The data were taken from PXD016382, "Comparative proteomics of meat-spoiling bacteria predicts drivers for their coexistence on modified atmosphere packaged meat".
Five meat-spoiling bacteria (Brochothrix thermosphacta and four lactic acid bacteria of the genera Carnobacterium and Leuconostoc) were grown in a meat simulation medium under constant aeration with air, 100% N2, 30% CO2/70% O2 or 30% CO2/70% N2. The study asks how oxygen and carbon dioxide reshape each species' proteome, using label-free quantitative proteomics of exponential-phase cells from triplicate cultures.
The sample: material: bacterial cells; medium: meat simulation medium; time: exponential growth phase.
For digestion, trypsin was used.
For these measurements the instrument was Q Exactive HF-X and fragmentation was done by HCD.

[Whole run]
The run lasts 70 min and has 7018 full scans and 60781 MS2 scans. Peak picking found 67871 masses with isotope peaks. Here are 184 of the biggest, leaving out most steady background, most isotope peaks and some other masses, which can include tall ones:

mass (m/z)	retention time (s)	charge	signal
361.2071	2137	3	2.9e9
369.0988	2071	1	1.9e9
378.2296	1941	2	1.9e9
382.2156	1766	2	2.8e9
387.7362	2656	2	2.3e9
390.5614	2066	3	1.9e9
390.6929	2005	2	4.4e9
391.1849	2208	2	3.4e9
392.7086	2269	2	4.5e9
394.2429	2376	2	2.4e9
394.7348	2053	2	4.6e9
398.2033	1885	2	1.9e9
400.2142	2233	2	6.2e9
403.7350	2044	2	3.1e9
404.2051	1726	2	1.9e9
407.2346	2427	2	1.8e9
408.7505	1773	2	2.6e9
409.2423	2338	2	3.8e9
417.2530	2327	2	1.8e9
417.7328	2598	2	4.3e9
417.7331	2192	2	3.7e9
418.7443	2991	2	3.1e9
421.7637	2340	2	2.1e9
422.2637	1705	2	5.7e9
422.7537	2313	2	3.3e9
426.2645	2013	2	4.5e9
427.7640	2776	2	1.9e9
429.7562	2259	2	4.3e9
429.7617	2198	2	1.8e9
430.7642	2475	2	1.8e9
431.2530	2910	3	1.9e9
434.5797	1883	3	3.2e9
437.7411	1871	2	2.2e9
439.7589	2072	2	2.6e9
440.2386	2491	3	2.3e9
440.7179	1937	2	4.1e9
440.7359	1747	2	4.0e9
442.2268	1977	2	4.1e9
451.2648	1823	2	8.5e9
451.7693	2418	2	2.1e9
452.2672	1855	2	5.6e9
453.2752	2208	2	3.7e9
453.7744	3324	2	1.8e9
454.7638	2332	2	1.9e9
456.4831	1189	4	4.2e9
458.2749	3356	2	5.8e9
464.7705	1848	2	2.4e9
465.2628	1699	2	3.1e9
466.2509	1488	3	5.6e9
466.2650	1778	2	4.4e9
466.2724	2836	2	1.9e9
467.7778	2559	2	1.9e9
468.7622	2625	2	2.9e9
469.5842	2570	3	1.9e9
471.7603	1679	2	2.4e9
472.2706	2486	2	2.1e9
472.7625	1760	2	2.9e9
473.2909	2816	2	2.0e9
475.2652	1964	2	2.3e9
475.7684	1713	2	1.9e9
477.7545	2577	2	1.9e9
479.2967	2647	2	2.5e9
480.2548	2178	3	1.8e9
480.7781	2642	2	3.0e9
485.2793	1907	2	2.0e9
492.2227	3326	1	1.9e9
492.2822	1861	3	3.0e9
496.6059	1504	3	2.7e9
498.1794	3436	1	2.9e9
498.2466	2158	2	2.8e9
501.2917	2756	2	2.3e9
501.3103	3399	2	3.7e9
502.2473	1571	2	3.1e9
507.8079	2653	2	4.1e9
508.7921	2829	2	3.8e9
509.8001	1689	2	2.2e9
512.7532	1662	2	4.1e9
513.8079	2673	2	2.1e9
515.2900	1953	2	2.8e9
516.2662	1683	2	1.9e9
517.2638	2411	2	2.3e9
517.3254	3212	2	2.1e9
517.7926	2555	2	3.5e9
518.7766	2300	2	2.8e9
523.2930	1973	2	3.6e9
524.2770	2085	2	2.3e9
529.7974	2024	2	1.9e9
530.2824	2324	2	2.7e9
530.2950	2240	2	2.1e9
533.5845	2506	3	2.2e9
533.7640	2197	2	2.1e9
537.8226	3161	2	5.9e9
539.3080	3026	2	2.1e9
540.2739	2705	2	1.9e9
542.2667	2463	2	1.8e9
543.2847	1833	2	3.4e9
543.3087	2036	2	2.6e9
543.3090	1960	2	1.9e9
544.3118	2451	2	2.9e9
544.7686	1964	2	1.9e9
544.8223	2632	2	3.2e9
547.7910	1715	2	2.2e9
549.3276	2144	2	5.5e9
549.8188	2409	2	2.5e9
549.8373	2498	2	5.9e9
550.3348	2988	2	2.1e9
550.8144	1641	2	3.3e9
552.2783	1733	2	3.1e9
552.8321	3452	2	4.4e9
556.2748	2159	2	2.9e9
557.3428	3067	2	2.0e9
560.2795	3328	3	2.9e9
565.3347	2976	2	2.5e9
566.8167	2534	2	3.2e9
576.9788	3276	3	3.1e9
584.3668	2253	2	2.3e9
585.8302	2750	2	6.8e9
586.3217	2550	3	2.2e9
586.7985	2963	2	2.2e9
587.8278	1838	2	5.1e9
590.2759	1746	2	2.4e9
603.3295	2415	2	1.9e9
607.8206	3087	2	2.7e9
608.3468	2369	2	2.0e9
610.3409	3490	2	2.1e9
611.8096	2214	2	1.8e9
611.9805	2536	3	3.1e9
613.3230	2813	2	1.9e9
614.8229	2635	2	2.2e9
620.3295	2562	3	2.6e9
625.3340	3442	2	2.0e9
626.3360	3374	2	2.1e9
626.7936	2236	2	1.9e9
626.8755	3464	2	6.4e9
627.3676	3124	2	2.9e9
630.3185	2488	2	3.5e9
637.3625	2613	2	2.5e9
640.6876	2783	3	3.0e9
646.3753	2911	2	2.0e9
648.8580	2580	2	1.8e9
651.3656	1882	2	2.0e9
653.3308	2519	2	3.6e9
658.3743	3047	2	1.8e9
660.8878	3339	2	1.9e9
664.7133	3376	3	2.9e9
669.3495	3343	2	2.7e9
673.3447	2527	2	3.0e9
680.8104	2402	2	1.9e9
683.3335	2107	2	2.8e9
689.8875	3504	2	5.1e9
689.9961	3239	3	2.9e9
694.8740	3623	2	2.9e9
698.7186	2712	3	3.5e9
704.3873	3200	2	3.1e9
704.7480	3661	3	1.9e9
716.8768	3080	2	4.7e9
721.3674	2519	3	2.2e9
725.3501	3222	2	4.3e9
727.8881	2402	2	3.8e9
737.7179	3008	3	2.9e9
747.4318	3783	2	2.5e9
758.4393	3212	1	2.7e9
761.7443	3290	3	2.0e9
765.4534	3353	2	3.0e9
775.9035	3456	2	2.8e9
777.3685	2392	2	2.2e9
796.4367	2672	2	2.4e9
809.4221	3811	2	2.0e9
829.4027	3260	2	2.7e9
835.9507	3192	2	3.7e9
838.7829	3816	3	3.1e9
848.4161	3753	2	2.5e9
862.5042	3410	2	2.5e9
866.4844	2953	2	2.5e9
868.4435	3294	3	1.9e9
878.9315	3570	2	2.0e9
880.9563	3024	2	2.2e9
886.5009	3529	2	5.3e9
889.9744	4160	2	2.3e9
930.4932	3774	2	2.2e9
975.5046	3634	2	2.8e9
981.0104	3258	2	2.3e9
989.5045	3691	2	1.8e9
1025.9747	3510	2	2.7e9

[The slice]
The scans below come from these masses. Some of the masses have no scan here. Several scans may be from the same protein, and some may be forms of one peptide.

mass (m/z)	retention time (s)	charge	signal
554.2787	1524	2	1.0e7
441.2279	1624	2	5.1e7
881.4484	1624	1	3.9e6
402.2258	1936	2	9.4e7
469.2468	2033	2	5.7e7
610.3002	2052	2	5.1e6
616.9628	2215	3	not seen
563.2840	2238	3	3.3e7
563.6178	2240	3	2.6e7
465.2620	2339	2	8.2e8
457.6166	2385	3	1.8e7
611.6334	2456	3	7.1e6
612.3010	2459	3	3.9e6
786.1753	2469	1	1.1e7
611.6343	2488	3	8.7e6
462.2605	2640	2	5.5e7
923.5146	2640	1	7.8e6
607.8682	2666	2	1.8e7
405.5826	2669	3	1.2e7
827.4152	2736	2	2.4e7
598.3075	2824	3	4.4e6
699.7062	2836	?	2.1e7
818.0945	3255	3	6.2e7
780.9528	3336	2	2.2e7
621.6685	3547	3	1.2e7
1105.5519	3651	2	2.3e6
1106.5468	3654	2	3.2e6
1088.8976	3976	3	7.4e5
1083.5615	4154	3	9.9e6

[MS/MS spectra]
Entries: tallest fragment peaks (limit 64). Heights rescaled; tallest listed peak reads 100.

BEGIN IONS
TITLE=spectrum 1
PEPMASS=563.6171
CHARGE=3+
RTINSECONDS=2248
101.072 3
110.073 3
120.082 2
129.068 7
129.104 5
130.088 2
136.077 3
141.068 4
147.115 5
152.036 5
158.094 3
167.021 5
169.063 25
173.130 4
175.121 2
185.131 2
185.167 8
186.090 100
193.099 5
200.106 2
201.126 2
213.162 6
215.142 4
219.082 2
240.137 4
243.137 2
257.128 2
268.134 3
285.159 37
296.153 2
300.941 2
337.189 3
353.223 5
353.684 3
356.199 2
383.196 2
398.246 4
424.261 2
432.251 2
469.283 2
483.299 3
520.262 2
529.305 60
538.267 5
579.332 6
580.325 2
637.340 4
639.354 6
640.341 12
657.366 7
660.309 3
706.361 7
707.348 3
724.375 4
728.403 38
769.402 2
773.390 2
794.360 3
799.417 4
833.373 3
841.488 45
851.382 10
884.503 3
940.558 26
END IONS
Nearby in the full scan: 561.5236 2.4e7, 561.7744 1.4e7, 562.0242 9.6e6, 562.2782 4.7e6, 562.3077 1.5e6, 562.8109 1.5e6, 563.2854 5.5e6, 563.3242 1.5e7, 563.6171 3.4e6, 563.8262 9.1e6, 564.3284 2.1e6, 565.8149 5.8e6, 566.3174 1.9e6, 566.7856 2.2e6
Candidate: HDLTAVSIGSSDESAAK selected as M+1, fairly confident, 90%
Marked peaks: 147.12 [y1]; 794.36 [y8]; 851.38 [y9]; 538.27 [b5]; 637.34 [b6]; 724.38 [b7]; 129.10 [y1-H2O]; 130.09 [y1-NH3]; 201.13 [y2-NH3]; 833.37 [y9-H2O]; 520.26 [b5-H2O]; 706.36 [b7-H2O]; 353.68 [b7-H2O++]; 110.07 [Imm-H]

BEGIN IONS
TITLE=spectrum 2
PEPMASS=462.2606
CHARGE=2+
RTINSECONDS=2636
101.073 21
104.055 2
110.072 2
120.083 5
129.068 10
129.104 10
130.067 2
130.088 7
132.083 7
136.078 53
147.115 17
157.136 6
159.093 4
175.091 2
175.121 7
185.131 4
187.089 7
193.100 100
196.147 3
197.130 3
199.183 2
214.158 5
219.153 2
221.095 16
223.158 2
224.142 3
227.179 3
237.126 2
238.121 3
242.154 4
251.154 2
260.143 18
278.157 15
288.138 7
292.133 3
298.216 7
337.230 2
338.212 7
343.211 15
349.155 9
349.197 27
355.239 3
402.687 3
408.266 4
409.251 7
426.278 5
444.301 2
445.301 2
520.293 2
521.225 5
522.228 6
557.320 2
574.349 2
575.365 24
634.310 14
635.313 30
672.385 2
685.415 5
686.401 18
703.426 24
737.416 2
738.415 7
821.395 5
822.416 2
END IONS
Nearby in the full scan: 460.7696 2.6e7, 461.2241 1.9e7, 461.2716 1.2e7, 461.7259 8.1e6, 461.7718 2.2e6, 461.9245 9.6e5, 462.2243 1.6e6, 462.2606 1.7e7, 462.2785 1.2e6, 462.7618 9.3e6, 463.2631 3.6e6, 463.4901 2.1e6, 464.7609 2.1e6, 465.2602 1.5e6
Candidate: GYQIIAMK, confident, 99%
Marked peaks: 147.12 [y1]; 278.16 [y2]; 349.20 [y3]; 575.37 [y5]; 703.43 [y6]; 221.10 [b2]; 349.16 [b3]; 129.10 [y1-H2O]; 130.09 [y1-NH3]; 686.40 [y6-NH3]; 557.32 [b5-H2O]; 193.10 [a2]; 157.14 [IA-CO internal]; 185.13 [IA internal]; 199.18 [II-CO internal]; 214.16 [QI-CO internal]; 227.18 [II internal]; 242.15 [QI internal]; 292.13 [YQ internal]; 298.22 [IIA internal]; 355.24 [QII internal]; 426.28 [QIIA internal]; 101.07 [Imm-Q]; 104.06 [Imm-M]; 136.08 [Imm-Y]

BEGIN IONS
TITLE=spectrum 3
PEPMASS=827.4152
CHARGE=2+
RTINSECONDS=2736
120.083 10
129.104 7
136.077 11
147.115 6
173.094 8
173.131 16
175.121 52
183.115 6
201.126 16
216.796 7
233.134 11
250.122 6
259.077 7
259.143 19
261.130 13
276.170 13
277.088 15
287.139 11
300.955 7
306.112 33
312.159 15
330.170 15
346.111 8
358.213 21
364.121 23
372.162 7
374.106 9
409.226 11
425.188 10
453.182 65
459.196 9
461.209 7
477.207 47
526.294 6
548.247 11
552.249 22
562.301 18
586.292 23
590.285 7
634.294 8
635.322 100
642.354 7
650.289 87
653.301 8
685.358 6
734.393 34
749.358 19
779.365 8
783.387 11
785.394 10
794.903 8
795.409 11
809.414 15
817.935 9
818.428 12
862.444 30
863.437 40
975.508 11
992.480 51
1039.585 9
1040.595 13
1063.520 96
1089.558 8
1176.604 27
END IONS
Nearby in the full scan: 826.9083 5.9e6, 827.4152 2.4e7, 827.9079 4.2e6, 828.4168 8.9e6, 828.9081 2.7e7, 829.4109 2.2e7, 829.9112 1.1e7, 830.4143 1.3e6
Candidate: ISEM[+15.9949]IAEEVPEAYR selected as M+1, fairly confident, 90%
Marked peaks: 175.12 [y1]; 409.23 [y3]; 635.32 [y5]; 734.39 [y6]; 863.44 [y7]; 992.48 [y8]; 1063.52 [y9]; 1176.60 [y10]; 201.13 [b2]; 330.17 [b3]; 477.21 [b4]; 183.12 [b2-H2O]; 312.16 [b3-H2O]; 459.20 [b4-H2O]; 526.29 [b5-CH4SO]; 173.13 [a2]; 794.90 [p-CH4SO++]; 233.13 [M[+15.9949]I-CO internal]; 259.08 [EM[+15.9949]-H2O internal]; 261.13 [M[+15.9949]I internal]; 277.09 [EM[+15.9949] internal]; 346.11 [SEM[+15.9949]-H2O internal]; 364.12 [SEM[+15.9949] internal]; 461.21 [EM[+15.9949]IA internal]; 136.08 [Imm-Y]; 795.41 [p-CH4SO++ iso1]

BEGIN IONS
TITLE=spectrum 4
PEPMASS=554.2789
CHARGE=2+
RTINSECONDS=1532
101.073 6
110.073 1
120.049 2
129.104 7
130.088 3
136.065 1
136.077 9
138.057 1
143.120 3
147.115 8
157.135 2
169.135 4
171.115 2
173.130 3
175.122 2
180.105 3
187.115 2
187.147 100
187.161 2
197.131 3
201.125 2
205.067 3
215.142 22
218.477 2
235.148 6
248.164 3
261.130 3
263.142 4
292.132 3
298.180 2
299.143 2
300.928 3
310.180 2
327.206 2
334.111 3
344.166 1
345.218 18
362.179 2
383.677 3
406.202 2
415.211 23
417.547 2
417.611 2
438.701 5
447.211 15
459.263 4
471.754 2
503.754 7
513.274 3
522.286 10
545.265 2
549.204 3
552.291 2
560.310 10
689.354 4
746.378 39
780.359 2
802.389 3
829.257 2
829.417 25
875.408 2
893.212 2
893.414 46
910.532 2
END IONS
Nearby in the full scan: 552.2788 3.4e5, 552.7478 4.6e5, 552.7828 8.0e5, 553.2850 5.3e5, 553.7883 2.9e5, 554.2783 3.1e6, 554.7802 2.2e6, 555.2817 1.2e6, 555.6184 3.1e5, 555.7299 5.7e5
Candidate: TLM[+15.9949]GETNPTK, confident, 99%
Marked peaks: 147.12 [y1]; 248.16 [y2]; 345.22 [y3]; 459.26 [y4]; 560.31 [y5]; 689.35 [y6]; 746.38 [y7]; 893.41 [y8]; 447.21 [y8++]; 503.75 [y9++]; 215.14 [b2]; 362.18 [b3]; 129.10 [y1-H2O]; 130.09 [y1-NH3]; 327.21 [y3-H2O]; 829.42 [y8-CH4SO]; 875.41 [y8-H2O]; 415.21 [y8-CH4SO++]; 438.70 [y8-NH3++]; 471.75 [y9-CH4SO++]; 197.13 [b2-H2O]; 298.18 [b3-CH4SO]; 344.17 [b3-H2O]; 187.15 [a2]; 205.07 [M[+15.9949]G internal]; 261.13 [LM[+15.9949] internal]; 334.11 [M[+15.9949]GE internal]

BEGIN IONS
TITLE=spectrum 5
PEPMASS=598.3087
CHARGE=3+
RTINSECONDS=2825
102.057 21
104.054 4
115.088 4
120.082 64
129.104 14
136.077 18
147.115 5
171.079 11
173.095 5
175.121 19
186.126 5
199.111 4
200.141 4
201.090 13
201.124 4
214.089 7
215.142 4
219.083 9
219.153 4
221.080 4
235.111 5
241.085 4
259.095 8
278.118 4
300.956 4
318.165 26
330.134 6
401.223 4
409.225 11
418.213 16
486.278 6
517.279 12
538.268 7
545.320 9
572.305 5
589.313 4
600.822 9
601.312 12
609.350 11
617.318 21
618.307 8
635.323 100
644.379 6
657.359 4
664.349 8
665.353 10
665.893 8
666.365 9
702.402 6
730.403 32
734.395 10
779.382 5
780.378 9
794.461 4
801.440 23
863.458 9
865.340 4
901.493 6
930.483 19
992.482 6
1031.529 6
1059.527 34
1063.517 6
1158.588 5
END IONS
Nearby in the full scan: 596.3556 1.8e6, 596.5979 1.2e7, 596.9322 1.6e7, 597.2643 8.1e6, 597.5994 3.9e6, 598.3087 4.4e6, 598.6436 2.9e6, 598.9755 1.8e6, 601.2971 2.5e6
Candidate: RISEMIAEEVPEAYR, confident, 99%
Marked peaks: 175.12 [y1]; 409.23 [y3]; 538.27 [y4]; 635.32 [y5]; 318.17 [y5++]; 734.40 [y6]; 992.48 [y8]; 1063.52 [y9]; 486.28 [b4]; 617.32 [b5]; 730.40 [b6]; 801.44 [b7]; 401.22 [b7++]; 930.48 [b8]; 1059.53 [b9]; 1158.59 [b10]; 702.40 [a6]; 1031.53 [a9]; 173.10 [AE-CO internal]; 201.09 [AE internal]; 235.11 [AY internal]; 241.09 [EE-H2O internal]; 259.10 [EE internal]; 330.13 [AEE internal]; 102.06 [Imm-E]; 104.05 [Imm-M]; 136.08 [Imm-Y]

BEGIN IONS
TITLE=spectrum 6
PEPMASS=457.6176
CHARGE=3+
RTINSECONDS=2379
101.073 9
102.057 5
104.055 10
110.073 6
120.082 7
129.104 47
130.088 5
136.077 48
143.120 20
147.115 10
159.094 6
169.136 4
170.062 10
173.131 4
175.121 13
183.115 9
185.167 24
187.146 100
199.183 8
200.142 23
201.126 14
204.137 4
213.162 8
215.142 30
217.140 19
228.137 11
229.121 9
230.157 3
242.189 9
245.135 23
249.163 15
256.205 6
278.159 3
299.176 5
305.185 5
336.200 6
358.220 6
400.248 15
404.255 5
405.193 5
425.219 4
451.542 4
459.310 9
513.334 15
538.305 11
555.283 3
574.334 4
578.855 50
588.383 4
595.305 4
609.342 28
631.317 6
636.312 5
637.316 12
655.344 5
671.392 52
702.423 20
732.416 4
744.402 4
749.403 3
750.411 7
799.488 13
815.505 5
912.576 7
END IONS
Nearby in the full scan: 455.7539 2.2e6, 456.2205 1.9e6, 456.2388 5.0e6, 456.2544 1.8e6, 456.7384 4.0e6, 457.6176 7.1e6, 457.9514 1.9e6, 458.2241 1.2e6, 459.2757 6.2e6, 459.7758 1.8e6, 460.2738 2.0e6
Candidate: TLMLIKPDGVKR, confident, 99%
Marked peaks: 175.12 [y1]; 459.31 [y4]; 230.16 [y4++]; 574.33 [y5]; 671.39 [y6]; 336.20 [y6++]; 799.49 [y7]; 400.25 [y7++]; 912.58 [y8]; 513.33 [y9++]; 578.86 [y10++]; 215.14 [b2]; 187.15 [a2]; 358.22 [LML internal]; 104.06 [Imm-M]

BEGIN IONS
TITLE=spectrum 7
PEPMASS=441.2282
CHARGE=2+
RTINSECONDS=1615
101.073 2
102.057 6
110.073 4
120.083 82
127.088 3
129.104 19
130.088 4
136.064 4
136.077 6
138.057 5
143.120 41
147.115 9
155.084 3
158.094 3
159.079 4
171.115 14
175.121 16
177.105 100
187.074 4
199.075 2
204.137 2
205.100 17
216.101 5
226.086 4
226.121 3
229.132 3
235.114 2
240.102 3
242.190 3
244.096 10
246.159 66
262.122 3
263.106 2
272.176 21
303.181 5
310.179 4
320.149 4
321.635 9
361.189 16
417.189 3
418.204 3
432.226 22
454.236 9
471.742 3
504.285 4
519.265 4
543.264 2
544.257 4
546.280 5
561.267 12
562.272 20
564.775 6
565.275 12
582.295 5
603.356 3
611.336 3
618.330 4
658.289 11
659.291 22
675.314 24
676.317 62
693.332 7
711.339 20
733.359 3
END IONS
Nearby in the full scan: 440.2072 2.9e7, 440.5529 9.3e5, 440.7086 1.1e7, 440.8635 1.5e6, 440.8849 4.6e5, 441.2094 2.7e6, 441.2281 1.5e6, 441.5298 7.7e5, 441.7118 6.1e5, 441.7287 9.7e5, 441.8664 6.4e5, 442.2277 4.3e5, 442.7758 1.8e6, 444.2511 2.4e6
Candidate: GLEQGSYK, confident, 99%
Marked peaks: 147.12 [y1]; 310.18 [y2]; 454.24 [y4]; 582.30 [y5]; 711.34 [y6]; 171.12 [b2]; 129.10 [y1-H2O]; 130.09 [y1-NH3]; 693.33 [y6-H2O]; 143.12 [a2]; 432.23 [p-H2O++]; 101.07 [Imm-Q]; 102.06 [Imm-E]; 136.08 [Imm-Y]

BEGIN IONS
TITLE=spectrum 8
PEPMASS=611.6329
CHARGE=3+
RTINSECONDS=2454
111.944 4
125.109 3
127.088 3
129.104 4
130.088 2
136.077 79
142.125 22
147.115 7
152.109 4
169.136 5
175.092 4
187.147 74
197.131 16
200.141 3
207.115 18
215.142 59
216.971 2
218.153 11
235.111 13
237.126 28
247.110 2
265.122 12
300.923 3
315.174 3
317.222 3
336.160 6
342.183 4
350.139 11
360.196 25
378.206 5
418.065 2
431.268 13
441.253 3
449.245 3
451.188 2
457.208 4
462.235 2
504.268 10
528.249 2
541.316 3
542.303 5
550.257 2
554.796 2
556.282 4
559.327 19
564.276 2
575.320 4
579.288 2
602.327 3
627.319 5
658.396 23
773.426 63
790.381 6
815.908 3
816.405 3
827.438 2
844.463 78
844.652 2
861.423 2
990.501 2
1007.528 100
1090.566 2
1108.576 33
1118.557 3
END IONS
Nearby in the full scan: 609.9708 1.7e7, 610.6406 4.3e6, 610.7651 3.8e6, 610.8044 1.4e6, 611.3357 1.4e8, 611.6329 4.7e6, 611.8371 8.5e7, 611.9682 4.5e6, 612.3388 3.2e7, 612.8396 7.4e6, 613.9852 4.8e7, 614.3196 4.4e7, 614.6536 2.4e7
Candidate: AMM[+15.9949]NIVHGSDSVLSAER, tentative, 55%; alternatively AM[+15.9949]MNIVHGSDSVLSAER, doubtful, 5%
Marked peaks (top candidate): 462.24 [y4]; 575.32 [y5]; 579.29 [y11++]; 815.91 [y15++]; 175.09 [a2]; 816.41 [y15++ iso1]

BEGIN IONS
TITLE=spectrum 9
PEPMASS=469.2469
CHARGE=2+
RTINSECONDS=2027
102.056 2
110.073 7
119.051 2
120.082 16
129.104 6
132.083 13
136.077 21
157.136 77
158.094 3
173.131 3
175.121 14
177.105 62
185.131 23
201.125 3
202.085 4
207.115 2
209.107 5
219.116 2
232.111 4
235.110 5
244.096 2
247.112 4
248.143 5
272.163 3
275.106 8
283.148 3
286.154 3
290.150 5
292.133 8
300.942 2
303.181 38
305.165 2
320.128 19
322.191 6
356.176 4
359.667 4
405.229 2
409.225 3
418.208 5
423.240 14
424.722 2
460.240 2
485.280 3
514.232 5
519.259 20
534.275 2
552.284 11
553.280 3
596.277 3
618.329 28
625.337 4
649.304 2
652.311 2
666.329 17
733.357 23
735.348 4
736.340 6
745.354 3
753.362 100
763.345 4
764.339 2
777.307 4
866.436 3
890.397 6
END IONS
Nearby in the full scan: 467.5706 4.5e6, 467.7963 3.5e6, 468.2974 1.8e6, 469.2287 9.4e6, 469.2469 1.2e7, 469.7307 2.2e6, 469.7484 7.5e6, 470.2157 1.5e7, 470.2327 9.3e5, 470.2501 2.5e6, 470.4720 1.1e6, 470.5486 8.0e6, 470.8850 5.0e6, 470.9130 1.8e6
Candidate: ALSNETFR, confident, 99%
Marked peaks: 175.12 [y1]; 322.19 [y2]; 423.24 [y3]; 552.28 [y4]; 666.33 [y5]; 753.36 [y6]; 185.13 [b2]; 272.16 [b3]; 158.09 [y1-NH3]; 305.17 [y2-NH3]; 405.23 [y3-H2O]; 534.28 [y4-H2O]; 649.30 [y5-NH3]; 735.35 [y6-H2O]; 736.34 [y6-NH3]; 424.72 [y7-H2O++]; 745.35 [b7-H2O]; 157.14 [a2]; 460.24 [p-H2O++]; 173.13 [LS-CO internal]; 201.13 [LS internal]; 202.09 [SN internal]; 244.10 [NE internal]; 102.06 [Imm-E]; 120.08 [Imm-F]

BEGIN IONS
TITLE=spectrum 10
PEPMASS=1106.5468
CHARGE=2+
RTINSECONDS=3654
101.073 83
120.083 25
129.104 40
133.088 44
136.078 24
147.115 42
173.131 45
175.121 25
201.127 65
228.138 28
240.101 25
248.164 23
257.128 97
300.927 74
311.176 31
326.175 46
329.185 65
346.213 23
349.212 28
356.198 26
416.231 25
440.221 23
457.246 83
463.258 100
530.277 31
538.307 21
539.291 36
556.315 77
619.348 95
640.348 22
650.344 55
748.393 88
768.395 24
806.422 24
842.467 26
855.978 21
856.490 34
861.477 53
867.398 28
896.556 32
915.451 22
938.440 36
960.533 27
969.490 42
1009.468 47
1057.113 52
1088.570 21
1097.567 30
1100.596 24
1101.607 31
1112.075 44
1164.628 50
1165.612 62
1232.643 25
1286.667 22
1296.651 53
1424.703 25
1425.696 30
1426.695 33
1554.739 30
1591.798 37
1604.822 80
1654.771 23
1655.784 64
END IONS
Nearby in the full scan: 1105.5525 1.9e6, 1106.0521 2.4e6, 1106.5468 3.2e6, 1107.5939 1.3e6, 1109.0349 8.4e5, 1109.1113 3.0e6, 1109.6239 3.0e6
Candidate: SLQQVTEEM[+15.9949]GMVIEGVNTTK selected as M+2, tentative, 55%; alternatively SLQQVTEEMGM[+15.9949]VIEGVNTTK selected as M+2, doubtful, 35%
Marked peaks (top candidate): 147.12 [y1]; 248.16 [y2]; 349.21 [y3]; 463.26 [y4]; 619.35 [y6]; 748.39 [y7]; 861.48 [y8]; 1424.70 [y13]; 1654.77 [y15]; 201.13 [b2]; 329.19 [b3]; 457.25 [b4]; 556.32 [b5]; 915.45 [b8]; 129.10 [y1-H2O]; 311.18 [b3-H2O]; 440.22 [b4-NH3]; 538.31 [b5-H2O]; 539.29 [b5-NH3]; 768.40 [b7-H2O]; 173.13 [a2]; 356.20 [QQV internal]; 101.07 [Imm-Q]; 1425.70 [y13 iso1]; 1426.70 [y13 iso2]; 1655.78 [y15 iso1]

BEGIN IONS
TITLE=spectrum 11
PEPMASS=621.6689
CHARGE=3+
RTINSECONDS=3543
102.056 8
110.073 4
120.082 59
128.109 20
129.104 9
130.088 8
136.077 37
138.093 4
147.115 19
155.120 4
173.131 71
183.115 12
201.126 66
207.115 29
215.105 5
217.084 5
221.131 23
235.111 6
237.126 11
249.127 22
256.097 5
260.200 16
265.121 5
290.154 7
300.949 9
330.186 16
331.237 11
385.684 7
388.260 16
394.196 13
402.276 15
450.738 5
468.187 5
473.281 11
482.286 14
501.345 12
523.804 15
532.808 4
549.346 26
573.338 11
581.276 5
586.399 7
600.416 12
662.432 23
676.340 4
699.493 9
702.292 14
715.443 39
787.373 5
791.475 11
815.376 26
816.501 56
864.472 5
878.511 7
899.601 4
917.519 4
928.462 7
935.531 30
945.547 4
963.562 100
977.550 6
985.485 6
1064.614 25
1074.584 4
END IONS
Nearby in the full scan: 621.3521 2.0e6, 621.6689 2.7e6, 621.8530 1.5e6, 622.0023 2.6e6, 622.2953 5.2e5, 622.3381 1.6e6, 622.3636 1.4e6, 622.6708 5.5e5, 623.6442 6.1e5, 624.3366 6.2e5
Candidate: AYTNHDLLGSELFAALK, confident, 99%
Marked peaks: 147.12 [y1]; 260.20 [y2]; 331.24 [y3]; 402.28 [y4]; 549.35 [y5]; 662.43 [y6]; 791.48 [y7]; 878.51 [y8]; 935.53 [y9]; 235.11 [b2]; 702.29 [b6]; 815.38 [b7]; 928.46 [b8]; 985.49 [b9]; 129.10 [y1-H2O]; 130.09 [y1-NH3]; 917.52 [y9-H2O]; 207.12 [a2]; 290.15 [FAA internal]; 468.19 [TNHD internal]; 102.06 [Imm-E]; 110.07 [Imm-H]; 120.08 [Imm-F]; 136.08 [Imm-Y]

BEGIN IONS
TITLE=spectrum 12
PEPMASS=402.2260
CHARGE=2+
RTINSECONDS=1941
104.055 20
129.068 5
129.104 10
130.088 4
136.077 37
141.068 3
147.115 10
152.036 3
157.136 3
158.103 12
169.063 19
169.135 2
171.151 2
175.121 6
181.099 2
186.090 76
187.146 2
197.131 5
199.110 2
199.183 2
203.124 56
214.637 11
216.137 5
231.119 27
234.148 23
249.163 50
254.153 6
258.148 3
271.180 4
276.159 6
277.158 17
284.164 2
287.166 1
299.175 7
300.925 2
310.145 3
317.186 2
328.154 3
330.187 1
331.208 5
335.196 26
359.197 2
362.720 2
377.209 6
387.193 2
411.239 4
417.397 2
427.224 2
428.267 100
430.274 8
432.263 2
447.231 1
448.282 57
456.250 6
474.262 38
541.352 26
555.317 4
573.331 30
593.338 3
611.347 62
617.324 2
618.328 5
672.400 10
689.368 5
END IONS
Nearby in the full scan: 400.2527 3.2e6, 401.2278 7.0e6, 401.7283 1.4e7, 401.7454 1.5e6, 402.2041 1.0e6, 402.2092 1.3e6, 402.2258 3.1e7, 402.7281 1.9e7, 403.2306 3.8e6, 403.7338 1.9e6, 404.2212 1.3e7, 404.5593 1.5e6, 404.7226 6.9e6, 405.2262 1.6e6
Candidate: MVVPTEK, confident, 99%
Marked peaks: 147.12 [y1]; 276.16 [y2]; 377.21 [y3]; 474.26 [y4]; 573.33 [y5]; 287.17 [y5++]; 672.40 [y6]; 231.12 [b2]; 330.19 [b3]; 129.10 [y1-H2O]; 130.09 [y1-NH3]; 258.15 [y2-H2O]; 359.20 [y3-H2O]; 456.25 [y4-H2O]; 555.32 [y5-H2O]; 203.12 [a2]; 310.15 [PTE-H2O internal]; 328.15 [PTE internal]; 427.22 [VPTE internal]; 104.06 [Imm-M]

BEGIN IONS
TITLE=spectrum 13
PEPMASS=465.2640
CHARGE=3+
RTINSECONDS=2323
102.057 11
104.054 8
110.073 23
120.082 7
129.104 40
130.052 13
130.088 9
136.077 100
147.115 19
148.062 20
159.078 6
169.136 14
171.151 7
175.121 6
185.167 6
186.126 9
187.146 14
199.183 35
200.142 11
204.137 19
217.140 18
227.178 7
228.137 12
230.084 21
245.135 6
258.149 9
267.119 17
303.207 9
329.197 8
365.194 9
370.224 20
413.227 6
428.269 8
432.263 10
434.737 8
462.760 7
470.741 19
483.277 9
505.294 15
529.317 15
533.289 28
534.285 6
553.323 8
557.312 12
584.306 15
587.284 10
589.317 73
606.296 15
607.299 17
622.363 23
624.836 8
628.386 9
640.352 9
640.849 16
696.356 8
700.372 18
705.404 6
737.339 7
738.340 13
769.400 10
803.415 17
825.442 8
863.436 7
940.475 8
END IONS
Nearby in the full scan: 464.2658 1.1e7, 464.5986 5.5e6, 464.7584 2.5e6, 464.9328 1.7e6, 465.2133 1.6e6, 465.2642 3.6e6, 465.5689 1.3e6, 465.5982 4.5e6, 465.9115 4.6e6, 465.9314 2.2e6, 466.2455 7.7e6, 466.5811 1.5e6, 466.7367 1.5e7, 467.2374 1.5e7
Candidate: LLNLHYAEHVGK, confident, 99%
Marked peaks: 147.12 [y1]; 204.14 [y2]; 303.21 [y3]; 640.35 [y6]; 803.42 [y7]; 940.48 [y8]; 470.74 [y8++]; 584.31 [y10++]; 640.85 [y11++]; 227.18 [b2]; 129.10 [y1-H2O]; 130.09 [y1-NH3]; 186.13 [y2-H2O]; 199.18 [a2]; 102.06 [Imm-E]; 110.07 [Imm-H]; 136.08 [Imm-Y]
Probably mixed in: RGVGYYLRPDAE (3+), giving 148.06 [y1]; 370.22 [b4]; 533.29 [b5]; 587.28 [y5]; 696.36 [b6]; 700.37 [y6]; 863.44 [y7]

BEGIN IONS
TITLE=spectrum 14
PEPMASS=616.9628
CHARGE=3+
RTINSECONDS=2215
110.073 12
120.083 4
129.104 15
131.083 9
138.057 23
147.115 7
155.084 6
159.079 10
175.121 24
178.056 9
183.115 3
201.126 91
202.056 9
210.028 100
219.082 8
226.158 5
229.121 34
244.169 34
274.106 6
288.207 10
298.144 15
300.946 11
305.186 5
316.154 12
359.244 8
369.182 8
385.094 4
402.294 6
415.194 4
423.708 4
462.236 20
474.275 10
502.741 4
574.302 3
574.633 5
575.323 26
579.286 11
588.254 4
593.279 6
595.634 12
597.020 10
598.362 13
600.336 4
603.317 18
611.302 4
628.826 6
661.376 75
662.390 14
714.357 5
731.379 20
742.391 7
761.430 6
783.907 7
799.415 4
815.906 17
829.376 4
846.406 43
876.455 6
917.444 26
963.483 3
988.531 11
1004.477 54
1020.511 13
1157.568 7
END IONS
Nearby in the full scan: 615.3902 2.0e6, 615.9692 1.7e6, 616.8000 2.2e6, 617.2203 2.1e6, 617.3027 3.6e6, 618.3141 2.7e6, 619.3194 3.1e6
Candidate: AM[+15.9949]M[+15.9949]NIVHGSDSVLSAER, confident, 99%
Marked peaks: 175.12 [y1]; 462.24 [y4]; 575.32 [y5]; 761.43 [y7]; 876.46 [y8]; 963.48 [y9]; 1020.51 [y10]; 1157.57 [y11]; 579.29 [y11++]; 628.83 [y12++]; 742.39 [y14++]; 815.91 [y15++]; 219.08 [b2]; 829.38 [b7]; 415.19 [b7++]; 588.25 [b11++]; 783.91 [y15-CH4SO++]; 155.08 [b2-CH4SO]; 595.63 [p-CH4SO+++]; 110.07 [Imm-H]
Probably mixed in: DLSADQEDAIR (2+), giving 229.12 [b2]; 288.21 [y2]; 316.15 [b3]; 359.24 [y3]; 474.28 [y4]; 603.32 [y5]; 731.38 [y6]; 846.41 [y7]; 917.44 [y8]; 1004.48 [y9]

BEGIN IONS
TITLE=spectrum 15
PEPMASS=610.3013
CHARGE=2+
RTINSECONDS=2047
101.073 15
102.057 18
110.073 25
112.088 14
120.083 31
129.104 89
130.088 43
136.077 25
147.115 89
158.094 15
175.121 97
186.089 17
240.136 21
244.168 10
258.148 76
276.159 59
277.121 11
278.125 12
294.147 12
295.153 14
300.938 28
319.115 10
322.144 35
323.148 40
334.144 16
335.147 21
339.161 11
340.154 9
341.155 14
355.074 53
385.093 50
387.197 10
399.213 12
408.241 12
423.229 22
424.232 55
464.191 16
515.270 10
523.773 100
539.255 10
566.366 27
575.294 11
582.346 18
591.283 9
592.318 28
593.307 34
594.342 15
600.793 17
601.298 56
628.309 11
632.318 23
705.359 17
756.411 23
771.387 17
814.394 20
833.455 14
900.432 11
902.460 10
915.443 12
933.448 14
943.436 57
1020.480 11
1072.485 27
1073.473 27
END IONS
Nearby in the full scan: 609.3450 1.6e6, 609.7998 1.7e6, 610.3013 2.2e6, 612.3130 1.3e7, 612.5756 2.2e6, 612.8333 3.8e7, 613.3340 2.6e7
Candidate: GDLGREWEEK selected as M+1, confident, 99%
Marked peaks: 147.12 [y1]; 276.16 [y2]; 591.28 [y4]; 933.45 [y7]; 523.77 [y8++]; 628.31 [b6]; 814.39 [b7]; 943.44 [b8]; 1072.49 [b9]; 129.10 [y1-H2O]; 130.09 [y1-NH3]; 387.20 [y3-H2O]; 915.44 [y7-H2O]; 258.15 [a3]; 600.79 [p-H2O++]; 102.06 [Imm-E]; 112.09 [Imm-R-NH3]; 601.30 [p-H2O++ iso1]

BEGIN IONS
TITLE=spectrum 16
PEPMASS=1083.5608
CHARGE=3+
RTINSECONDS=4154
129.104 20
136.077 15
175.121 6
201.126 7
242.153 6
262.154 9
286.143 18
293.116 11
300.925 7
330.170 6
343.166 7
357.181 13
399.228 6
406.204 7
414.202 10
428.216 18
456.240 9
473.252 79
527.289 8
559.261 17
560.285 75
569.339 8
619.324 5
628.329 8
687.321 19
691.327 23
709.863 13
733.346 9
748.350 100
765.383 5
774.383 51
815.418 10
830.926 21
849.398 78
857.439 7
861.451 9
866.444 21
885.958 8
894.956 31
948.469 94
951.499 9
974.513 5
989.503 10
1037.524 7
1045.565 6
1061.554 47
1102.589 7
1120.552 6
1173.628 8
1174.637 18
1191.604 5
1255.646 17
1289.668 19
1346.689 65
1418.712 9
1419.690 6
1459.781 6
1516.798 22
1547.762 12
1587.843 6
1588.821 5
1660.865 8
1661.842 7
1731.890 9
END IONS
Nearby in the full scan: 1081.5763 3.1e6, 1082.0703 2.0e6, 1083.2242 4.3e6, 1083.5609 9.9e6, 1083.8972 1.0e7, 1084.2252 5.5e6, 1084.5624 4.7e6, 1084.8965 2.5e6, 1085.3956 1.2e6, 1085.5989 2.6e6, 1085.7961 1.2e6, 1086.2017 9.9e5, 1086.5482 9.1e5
Candidate: DLGAAMGAKPETLYELAGIGDLIVTGMSPNSR selected as M+1, confident, 99%
Marked peaks: 175.12 [y1]; 262.15 [y2]; 473.25 [y4]; 560.29 [y5]; 691.33 [y6]; 748.35 [y7]; 849.40 [y8]; 948.47 [y9]; 1061.55 [y10]; 1174.64 [y11]; 1289.67 [y12]; 1346.69 [y13]; 1459.78 [y14]; 1516.80 [y15]; 1587.84 [y16]; 286.14 [b3]; 357.18 [b4]; 428.22 [b5]; 559.26 [b6]; 687.32 [b8]; 815.42 [b9]; 1255.65 [b13]; 628.33 [b13++]; 1418.71 [b14]; 709.86 [b14++]; 1547.76 [b15]; 774.38 [b15++]; 830.93 [b16++]; 1731.89 [b17]; 866.44 [b17++]; 894.96 [b18++]; 951.50 [b19++]; 1037.52 [b21++]; 619.32 [b13-H2O++]; 765.38 [b15-H2O++]; 857.44 [b17-H2O++]; 885.96 [b18-H2O++]; 201.13 [a2]; 242.15 [LGA internal]; 293.12 [YE internal]; 343.17 [GIGD internal]; 399.23 [IGDL internal]; 406.20 [LYE internal]; 733.35 [PETLYE internal]; 136.08 [Imm-Y]

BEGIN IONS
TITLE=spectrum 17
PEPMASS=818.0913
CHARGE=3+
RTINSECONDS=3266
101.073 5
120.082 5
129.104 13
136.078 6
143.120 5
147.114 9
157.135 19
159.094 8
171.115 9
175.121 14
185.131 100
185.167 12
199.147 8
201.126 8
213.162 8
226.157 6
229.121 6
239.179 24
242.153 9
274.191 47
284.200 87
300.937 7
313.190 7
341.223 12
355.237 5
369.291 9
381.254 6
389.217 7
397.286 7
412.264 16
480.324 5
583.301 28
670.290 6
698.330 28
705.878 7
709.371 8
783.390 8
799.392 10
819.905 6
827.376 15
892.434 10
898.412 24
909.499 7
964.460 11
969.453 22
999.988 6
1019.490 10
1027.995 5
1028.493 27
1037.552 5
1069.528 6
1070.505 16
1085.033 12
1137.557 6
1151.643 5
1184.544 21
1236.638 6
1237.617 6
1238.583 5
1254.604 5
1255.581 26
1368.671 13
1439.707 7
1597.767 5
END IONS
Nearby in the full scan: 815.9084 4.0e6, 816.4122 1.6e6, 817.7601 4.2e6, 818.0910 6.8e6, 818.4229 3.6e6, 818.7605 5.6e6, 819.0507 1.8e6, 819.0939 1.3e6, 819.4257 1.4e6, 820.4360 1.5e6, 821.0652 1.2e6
Candidate: IAVLGAGSWGTALANTAAEN[+0.9840]GHDVR, confident, 99%
Marked peaks: 175.12 [y1]; 274.19 [y2]; 389.22 [y3]; 583.30 [y5]; 698.33 [y6]; 827.38 [y7]; 898.41 [y8]; 969.45 [y9]; 1070.51 [y10]; 1184.54 [y11]; 1255.58 [y12]; 1368.67 [y13]; 1439.71 [y14]; 1597.77 [y16]; 799.39 [y16++]; 892.43 [y17++]; 964.46 [y19++]; 999.99 [y20++]; 1028.49 [y21++]; 1085.03 [y22++]; 185.13 [b2]; 284.20 [b3]; 397.29 [b4]; 1019.49 [y21-H2O++]; 157.14 [a2]; 369.29 [a4]; 143.12 [AV-CO internal]; 171.12 [AV internal]; 185.17 [VL-CO internal]; 213.16 [VL internal]; 242.15 [LGA internal]; 341.22 [AVLG internal]; 159.09 [Imm-W]

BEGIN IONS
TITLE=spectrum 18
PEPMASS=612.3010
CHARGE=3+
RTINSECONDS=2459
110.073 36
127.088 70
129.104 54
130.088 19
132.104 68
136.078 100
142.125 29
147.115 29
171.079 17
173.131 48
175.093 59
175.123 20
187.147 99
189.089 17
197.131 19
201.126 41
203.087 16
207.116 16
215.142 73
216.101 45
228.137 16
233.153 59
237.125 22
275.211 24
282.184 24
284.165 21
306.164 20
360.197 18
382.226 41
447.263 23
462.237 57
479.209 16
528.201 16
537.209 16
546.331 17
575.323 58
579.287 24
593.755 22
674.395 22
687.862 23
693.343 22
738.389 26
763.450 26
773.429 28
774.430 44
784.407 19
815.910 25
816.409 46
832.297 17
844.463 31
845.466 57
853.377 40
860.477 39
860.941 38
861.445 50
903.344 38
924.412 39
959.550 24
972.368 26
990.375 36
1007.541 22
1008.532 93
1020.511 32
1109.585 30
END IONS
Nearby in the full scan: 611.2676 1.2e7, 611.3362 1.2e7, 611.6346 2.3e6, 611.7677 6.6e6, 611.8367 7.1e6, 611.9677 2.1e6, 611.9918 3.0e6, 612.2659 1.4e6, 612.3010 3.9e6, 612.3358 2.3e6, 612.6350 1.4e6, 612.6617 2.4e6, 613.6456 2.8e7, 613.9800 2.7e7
Candidate: AMM[+15.9949]NIVHGSDSVLSAER selected as M+2, fairly confident, 85%
Marked peaks: 175.12 [y1]; 462.24 [y4]; 575.32 [y5]; 674.40 [y6]; 1020.51 [y10]; 579.29 [y11++]; 815.91 [y15++]; 203.09 [b2]; 853.38 [b8-NH3]; 175.09 [a2]; 110.07 [Imm-H]; 816.41 [y15++ iso1]

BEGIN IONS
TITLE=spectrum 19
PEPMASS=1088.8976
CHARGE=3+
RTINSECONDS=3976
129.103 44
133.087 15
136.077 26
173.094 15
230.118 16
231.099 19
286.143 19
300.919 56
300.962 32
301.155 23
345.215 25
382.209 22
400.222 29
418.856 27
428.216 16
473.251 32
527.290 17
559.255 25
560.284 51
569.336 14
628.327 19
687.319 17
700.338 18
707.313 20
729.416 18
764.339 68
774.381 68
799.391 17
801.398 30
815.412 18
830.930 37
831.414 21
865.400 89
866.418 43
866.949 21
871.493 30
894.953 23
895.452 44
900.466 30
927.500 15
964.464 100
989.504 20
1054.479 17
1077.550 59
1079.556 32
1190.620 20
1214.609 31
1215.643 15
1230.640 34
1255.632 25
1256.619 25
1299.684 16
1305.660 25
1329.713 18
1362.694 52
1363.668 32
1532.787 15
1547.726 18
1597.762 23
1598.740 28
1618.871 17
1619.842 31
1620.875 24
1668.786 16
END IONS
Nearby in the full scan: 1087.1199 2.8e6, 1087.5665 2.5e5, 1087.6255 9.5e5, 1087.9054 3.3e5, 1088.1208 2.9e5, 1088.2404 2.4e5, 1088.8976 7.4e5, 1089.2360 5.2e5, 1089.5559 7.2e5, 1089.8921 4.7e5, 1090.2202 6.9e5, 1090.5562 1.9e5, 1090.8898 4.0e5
Candidate: DLGAAMGAKPETLYELAGIGDLIVTGM[+15.9949]SPNSR selected as M+1, confident, 99%
Marked peaks: 473.25 [y4]; 560.28 [y5]; 707.31 [y6]; 764.34 [y7]; 865.40 [y8]; 964.46 [y9]; 1077.55 [y10]; 1190.62 [y11]; 1305.66 [y12]; 1362.69 [y13]; 1532.79 [y15]; 286.14 [b3]; 428.22 [b5]; 559.26 [b6]; 687.32 [b8]; 815.41 [b9]; 1255.63 [b13]; 628.33 [b13++]; 1547.73 [b15]; 774.38 [b15++]; 830.93 [b16++]; 894.95 [b18++]; 700.34 [y7-CH4SO]; 900.47 [y9-CH4SO]; 895.45 [b10-NH3]; 400.22 [a5]; 231.10 [ET internal]; 136.08 [Imm-Y]

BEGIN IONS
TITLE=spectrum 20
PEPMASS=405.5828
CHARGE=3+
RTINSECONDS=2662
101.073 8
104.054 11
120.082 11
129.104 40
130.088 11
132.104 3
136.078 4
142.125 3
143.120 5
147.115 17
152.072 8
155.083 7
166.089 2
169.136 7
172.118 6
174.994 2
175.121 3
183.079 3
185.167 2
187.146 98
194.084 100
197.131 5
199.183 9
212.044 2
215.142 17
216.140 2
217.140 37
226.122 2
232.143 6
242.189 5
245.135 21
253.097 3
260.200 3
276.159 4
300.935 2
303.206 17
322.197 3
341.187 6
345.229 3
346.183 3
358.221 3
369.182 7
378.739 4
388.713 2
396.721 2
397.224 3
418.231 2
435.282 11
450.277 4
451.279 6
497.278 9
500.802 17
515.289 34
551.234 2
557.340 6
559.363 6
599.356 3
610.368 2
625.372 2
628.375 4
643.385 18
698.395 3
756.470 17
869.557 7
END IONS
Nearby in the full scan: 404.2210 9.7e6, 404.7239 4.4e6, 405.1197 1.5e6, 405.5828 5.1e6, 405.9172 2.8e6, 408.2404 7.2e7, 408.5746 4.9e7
Compared with scan 6, this peptide measures about 156.10 Da lighter. The peaks in common include scan 6's b2. Moved by the same mass, divided by the ion's charge: scan 6's y4 to 303.21 (y3 here), y5 to 418.23 (y4 here), y6 to 515.29 (y5 here), y7 to 643.39 (y6 here), y7++ to 322.20 (y6++ here).
Candidate: TLMLIKPDGVK, confident, 99%
Marked peaks: 147.12 [y1]; 303.21 [y3]; 418.23 [y4]; 515.29 [y5]; 643.39 [y6]; 322.20 [y6++]; 756.47 [y7]; 378.74 [y7++]; 869.56 [y8]; 435.28 [y8++]; 500.80 [y9++]; 557.34 [y10++]; 215.14 [b2]; 346.18 [b3]; 129.10 [y1-H2O]; 130.09 [y1-NH3]; 497.28 [y5-H2O]; 625.37 [y6-H2O]; 197.13 [b2-H2O]; 187.15 [a2]; 217.14 [LM-CO internal]; 242.19 [IK internal]; 245.14 [LM internal]; 341.19 [KPD internal]; 358.22 [LML internal]; 369.18 [PDGV internal]; 104.05 [Imm-M]

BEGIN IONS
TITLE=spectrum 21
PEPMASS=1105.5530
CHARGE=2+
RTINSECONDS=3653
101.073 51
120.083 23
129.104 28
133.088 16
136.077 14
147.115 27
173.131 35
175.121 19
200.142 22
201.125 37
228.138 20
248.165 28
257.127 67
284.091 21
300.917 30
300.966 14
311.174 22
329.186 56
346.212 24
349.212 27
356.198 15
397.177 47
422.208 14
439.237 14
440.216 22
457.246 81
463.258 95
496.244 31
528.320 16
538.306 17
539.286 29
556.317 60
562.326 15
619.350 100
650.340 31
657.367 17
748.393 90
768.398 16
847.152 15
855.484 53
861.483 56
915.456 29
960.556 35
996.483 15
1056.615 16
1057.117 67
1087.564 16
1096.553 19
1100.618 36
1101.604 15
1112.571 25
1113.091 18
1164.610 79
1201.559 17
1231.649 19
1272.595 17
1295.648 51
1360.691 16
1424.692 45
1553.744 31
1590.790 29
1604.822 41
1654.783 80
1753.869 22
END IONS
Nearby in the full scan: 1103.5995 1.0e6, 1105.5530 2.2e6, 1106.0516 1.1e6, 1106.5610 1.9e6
Candidate: SLQQVTEEMGM[+15.9949]VIEGVNTTK, confident, 99%
Marked peaks: 147.12 [y1]; 248.17 [y2]; 349.21 [y3]; 463.26 [y4]; 562.33 [y5]; 619.35 [y6]; 748.39 [y7]; 861.48 [y8]; 960.56 [y9]; 1164.61 [y11]; 1295.65 [y12]; 1424.69 [y13]; 1553.74 [y14]; 1654.78 [y15]; 1753.87 [y16]; 201.13 [b2]; 329.19 [b3]; 457.25 [b4]; 556.32 [b5]; 657.37 [b6]; 915.46 [b8]; 129.10 [y1-H2O]; 1231.65 [y12-CH4SO]; 1360.69 [y13-CH4SO]; 1590.79 [y15-CH4SO]; 996.48 [y18-H2O++]; 311.17 [b3-H2O]; 439.24 [b4-H2O]; 440.22 [b4-NH3]; 538.31 [b5-H2O]; 539.29 [b5-NH3]; 768.40 [b7-H2O]; 173.13 [a2]; 528.32 [a5]; 1096.55 [p-H2O++]; 200.14 [QV-CO internal]; 228.14 [QV internal]; 257.13 [QQ internal]; 356.20 [QQV internal]; 101.07 [Imm-Q]

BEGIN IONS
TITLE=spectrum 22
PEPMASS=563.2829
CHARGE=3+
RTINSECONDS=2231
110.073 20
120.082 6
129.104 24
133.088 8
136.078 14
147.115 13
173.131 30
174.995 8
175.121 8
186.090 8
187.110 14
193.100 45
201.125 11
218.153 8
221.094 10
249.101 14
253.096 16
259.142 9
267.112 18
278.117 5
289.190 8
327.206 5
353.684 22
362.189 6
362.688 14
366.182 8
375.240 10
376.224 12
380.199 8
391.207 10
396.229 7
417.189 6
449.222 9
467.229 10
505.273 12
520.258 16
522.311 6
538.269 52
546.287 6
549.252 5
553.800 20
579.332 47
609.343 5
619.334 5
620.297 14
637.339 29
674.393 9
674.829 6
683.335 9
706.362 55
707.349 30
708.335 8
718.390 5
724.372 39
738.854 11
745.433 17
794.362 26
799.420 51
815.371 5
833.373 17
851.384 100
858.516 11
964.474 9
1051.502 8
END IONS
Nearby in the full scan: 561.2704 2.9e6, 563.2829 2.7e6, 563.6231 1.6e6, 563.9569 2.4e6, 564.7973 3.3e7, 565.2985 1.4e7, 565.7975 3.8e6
Candidate: HDLTAVSIGSSDESAAK, confident, 99%
Marked peaks: 147.12 [y1]; 218.15 [y2]; 289.19 [y3]; 376.22 [y4]; 505.27 [y5]; 620.30 [y6]; 794.36 [y8]; 851.38 [y9]; 964.47 [y10]; 1051.50 [y11]; 253.10 [b2]; 366.18 [b3]; 467.23 [b4]; 538.27 [b5]; 637.34 [b6]; 724.37 [b7]; 362.69 [b7++]; 129.10 [y1-H2O]; 201.13 [y2-NH3]; 833.37 [y9-H2O]; 417.19 [y9-H2O++]; 449.22 [b4-H2O]; 520.26 [b5-H2O]; 619.33 [b6-H2O]; 706.36 [b7-H2O]; 353.68 [b7-H2O++]; 609.34 [a6]; 187.11 [VS internal]; 110.07 [Imm-H]
Probably mixed in: EHIAGLEVTR (2+), giving 175.12 [y1]; 267.11 [b2]; 375.24 [y3]; 380.20 [b3]; 674.39 [y6]; 745.43 [y7]; 858.52 [y8]

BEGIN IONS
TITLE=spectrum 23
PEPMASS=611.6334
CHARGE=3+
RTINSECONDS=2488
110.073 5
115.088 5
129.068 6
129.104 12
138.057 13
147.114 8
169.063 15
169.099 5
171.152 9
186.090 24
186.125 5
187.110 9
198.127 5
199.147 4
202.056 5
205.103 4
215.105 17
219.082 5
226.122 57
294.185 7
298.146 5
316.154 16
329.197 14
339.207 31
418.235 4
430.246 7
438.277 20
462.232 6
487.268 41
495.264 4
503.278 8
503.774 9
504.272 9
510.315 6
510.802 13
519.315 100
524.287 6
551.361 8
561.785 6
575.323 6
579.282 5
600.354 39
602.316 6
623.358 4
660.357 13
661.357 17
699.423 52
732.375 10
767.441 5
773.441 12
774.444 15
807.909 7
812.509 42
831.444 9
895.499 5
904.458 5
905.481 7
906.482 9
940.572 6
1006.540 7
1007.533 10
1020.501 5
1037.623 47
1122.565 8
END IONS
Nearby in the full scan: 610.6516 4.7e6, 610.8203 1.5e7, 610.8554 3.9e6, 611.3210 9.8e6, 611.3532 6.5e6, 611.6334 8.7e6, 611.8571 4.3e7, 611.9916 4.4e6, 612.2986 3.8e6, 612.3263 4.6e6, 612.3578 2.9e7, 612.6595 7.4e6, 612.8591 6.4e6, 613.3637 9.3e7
Relative to scan 14, the neutral mass is about 15.99 Da lighter. Shared peaks include scan 14's b2, y4, y5, y10 and y11++. Moved by the same mass, divided by the ion's charge: that scan's y15++ to 807.91.
Candidate: AM[+15.9949]MNIVHGSDSVLSAER, fairly confident, 90%
Marked peaks: 462.23 [y4]; 575.32 [y5]; 1020.50 [y10]; 579.28 [y11++]; 807.91 [y15++]; 219.08 [b2]; 110.07 [Imm-H]
Probably mixed in: GQPQIVIGTPGR (2+), giving 186.09 [b2]; 329.20 [y3]; 430.25 [y4]; 487.27 [y5]; 524.29 [b5]; 600.35 [y6]; 623.36 [b6]; 699.42 [y7]; 812.51 [y8]; 1037.62 [y10]

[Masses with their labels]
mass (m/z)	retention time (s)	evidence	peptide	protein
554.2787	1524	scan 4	TLM[+15.9949]GETNPTK	ndk
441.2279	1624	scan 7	GLEQGSYK	gpsA
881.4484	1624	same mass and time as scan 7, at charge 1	GLEQGSYK	gpsA
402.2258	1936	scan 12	MVVPTEK	ndk
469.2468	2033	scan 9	ALSNETFR	gpsA
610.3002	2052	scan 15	GDLGREWEEK selected as M+1	ndk
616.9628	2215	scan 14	AM[+15.9949]M[+15.9949]NIVHGSDSVLSAER	ndk
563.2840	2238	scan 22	HDLTAVSIGSSDESAAK	gpsA
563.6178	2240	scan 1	HDLTAVSIGSSDESAAK selected as M+1	gpsA
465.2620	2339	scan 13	LLNLHYAEHVGK	ndk
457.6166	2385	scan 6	TLMLIKPDGVKR	ndk
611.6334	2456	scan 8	AMM[+15.9949]NIVHGSDSVLSAER (uncertain)	ndk, if the peptide is right
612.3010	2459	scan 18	AMM[+15.9949]NIVHGSDSVLSAER selected as M+2	ndk
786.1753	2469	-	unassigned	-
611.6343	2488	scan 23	AM[+15.9949]MNIVHGSDSVLSAER	ndk
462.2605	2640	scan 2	GYQIIAMK	ndk
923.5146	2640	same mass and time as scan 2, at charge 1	GYQIIAMK	ndk
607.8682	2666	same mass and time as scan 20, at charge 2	TLMLIKPDGVK	ndk
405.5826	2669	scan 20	TLMLIKPDGVK	ndk
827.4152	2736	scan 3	ISEM[+15.9949]IAEEVPEAYR selected as M+1	gpsA
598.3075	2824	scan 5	RISEMIAEEVPEAYR	gpsA
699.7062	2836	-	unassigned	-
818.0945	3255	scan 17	IAVLGAGSWGTALANTAAEN[+0.9840]GHDVR	gpsA
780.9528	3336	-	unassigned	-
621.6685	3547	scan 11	AYTNHDLLGSELFAALK	gpsA
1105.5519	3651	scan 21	SLQQVTEEMGM[+15.9949]VIEGVNTTK	gpsA
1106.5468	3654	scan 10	SLQQVTEEM[+15.9949]GMVIEGVNTTK selected as M+2 (site uncertain)	gpsA
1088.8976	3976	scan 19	DLGAAMGAKPETLYELAGIGDLIVTGM[+15.9949]SPNSR selected as M+1	gpsA
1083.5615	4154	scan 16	DLGAAMGAKPETLYELAGIGDLIVTGMSPNSR selected as M+1	gpsA

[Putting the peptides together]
- Scans 1, 3, 5, 7, 9, 10, 11, 16, 17, 19, 21 and 22: 9 peptides of Glycerol-3-phosphate dehydrogenase [NAD(P)+] (gpsA, A0ABM9V2T0). These scans cover residues 4-28, 110-132, 150-166, 171-195, 228-259 and 272-291 of its 336 residues.
- Scans 2, 4, 6, 12, 13, 14, 15, 18, 20 and 23: 8 peptides of Nucleoside diphosphate kinase (ndk, A0ABS7V281). These scans cover residues 5-16, 30-56, 87-96 and 104-130 of its 137 residues. Scan 8 may belong here too.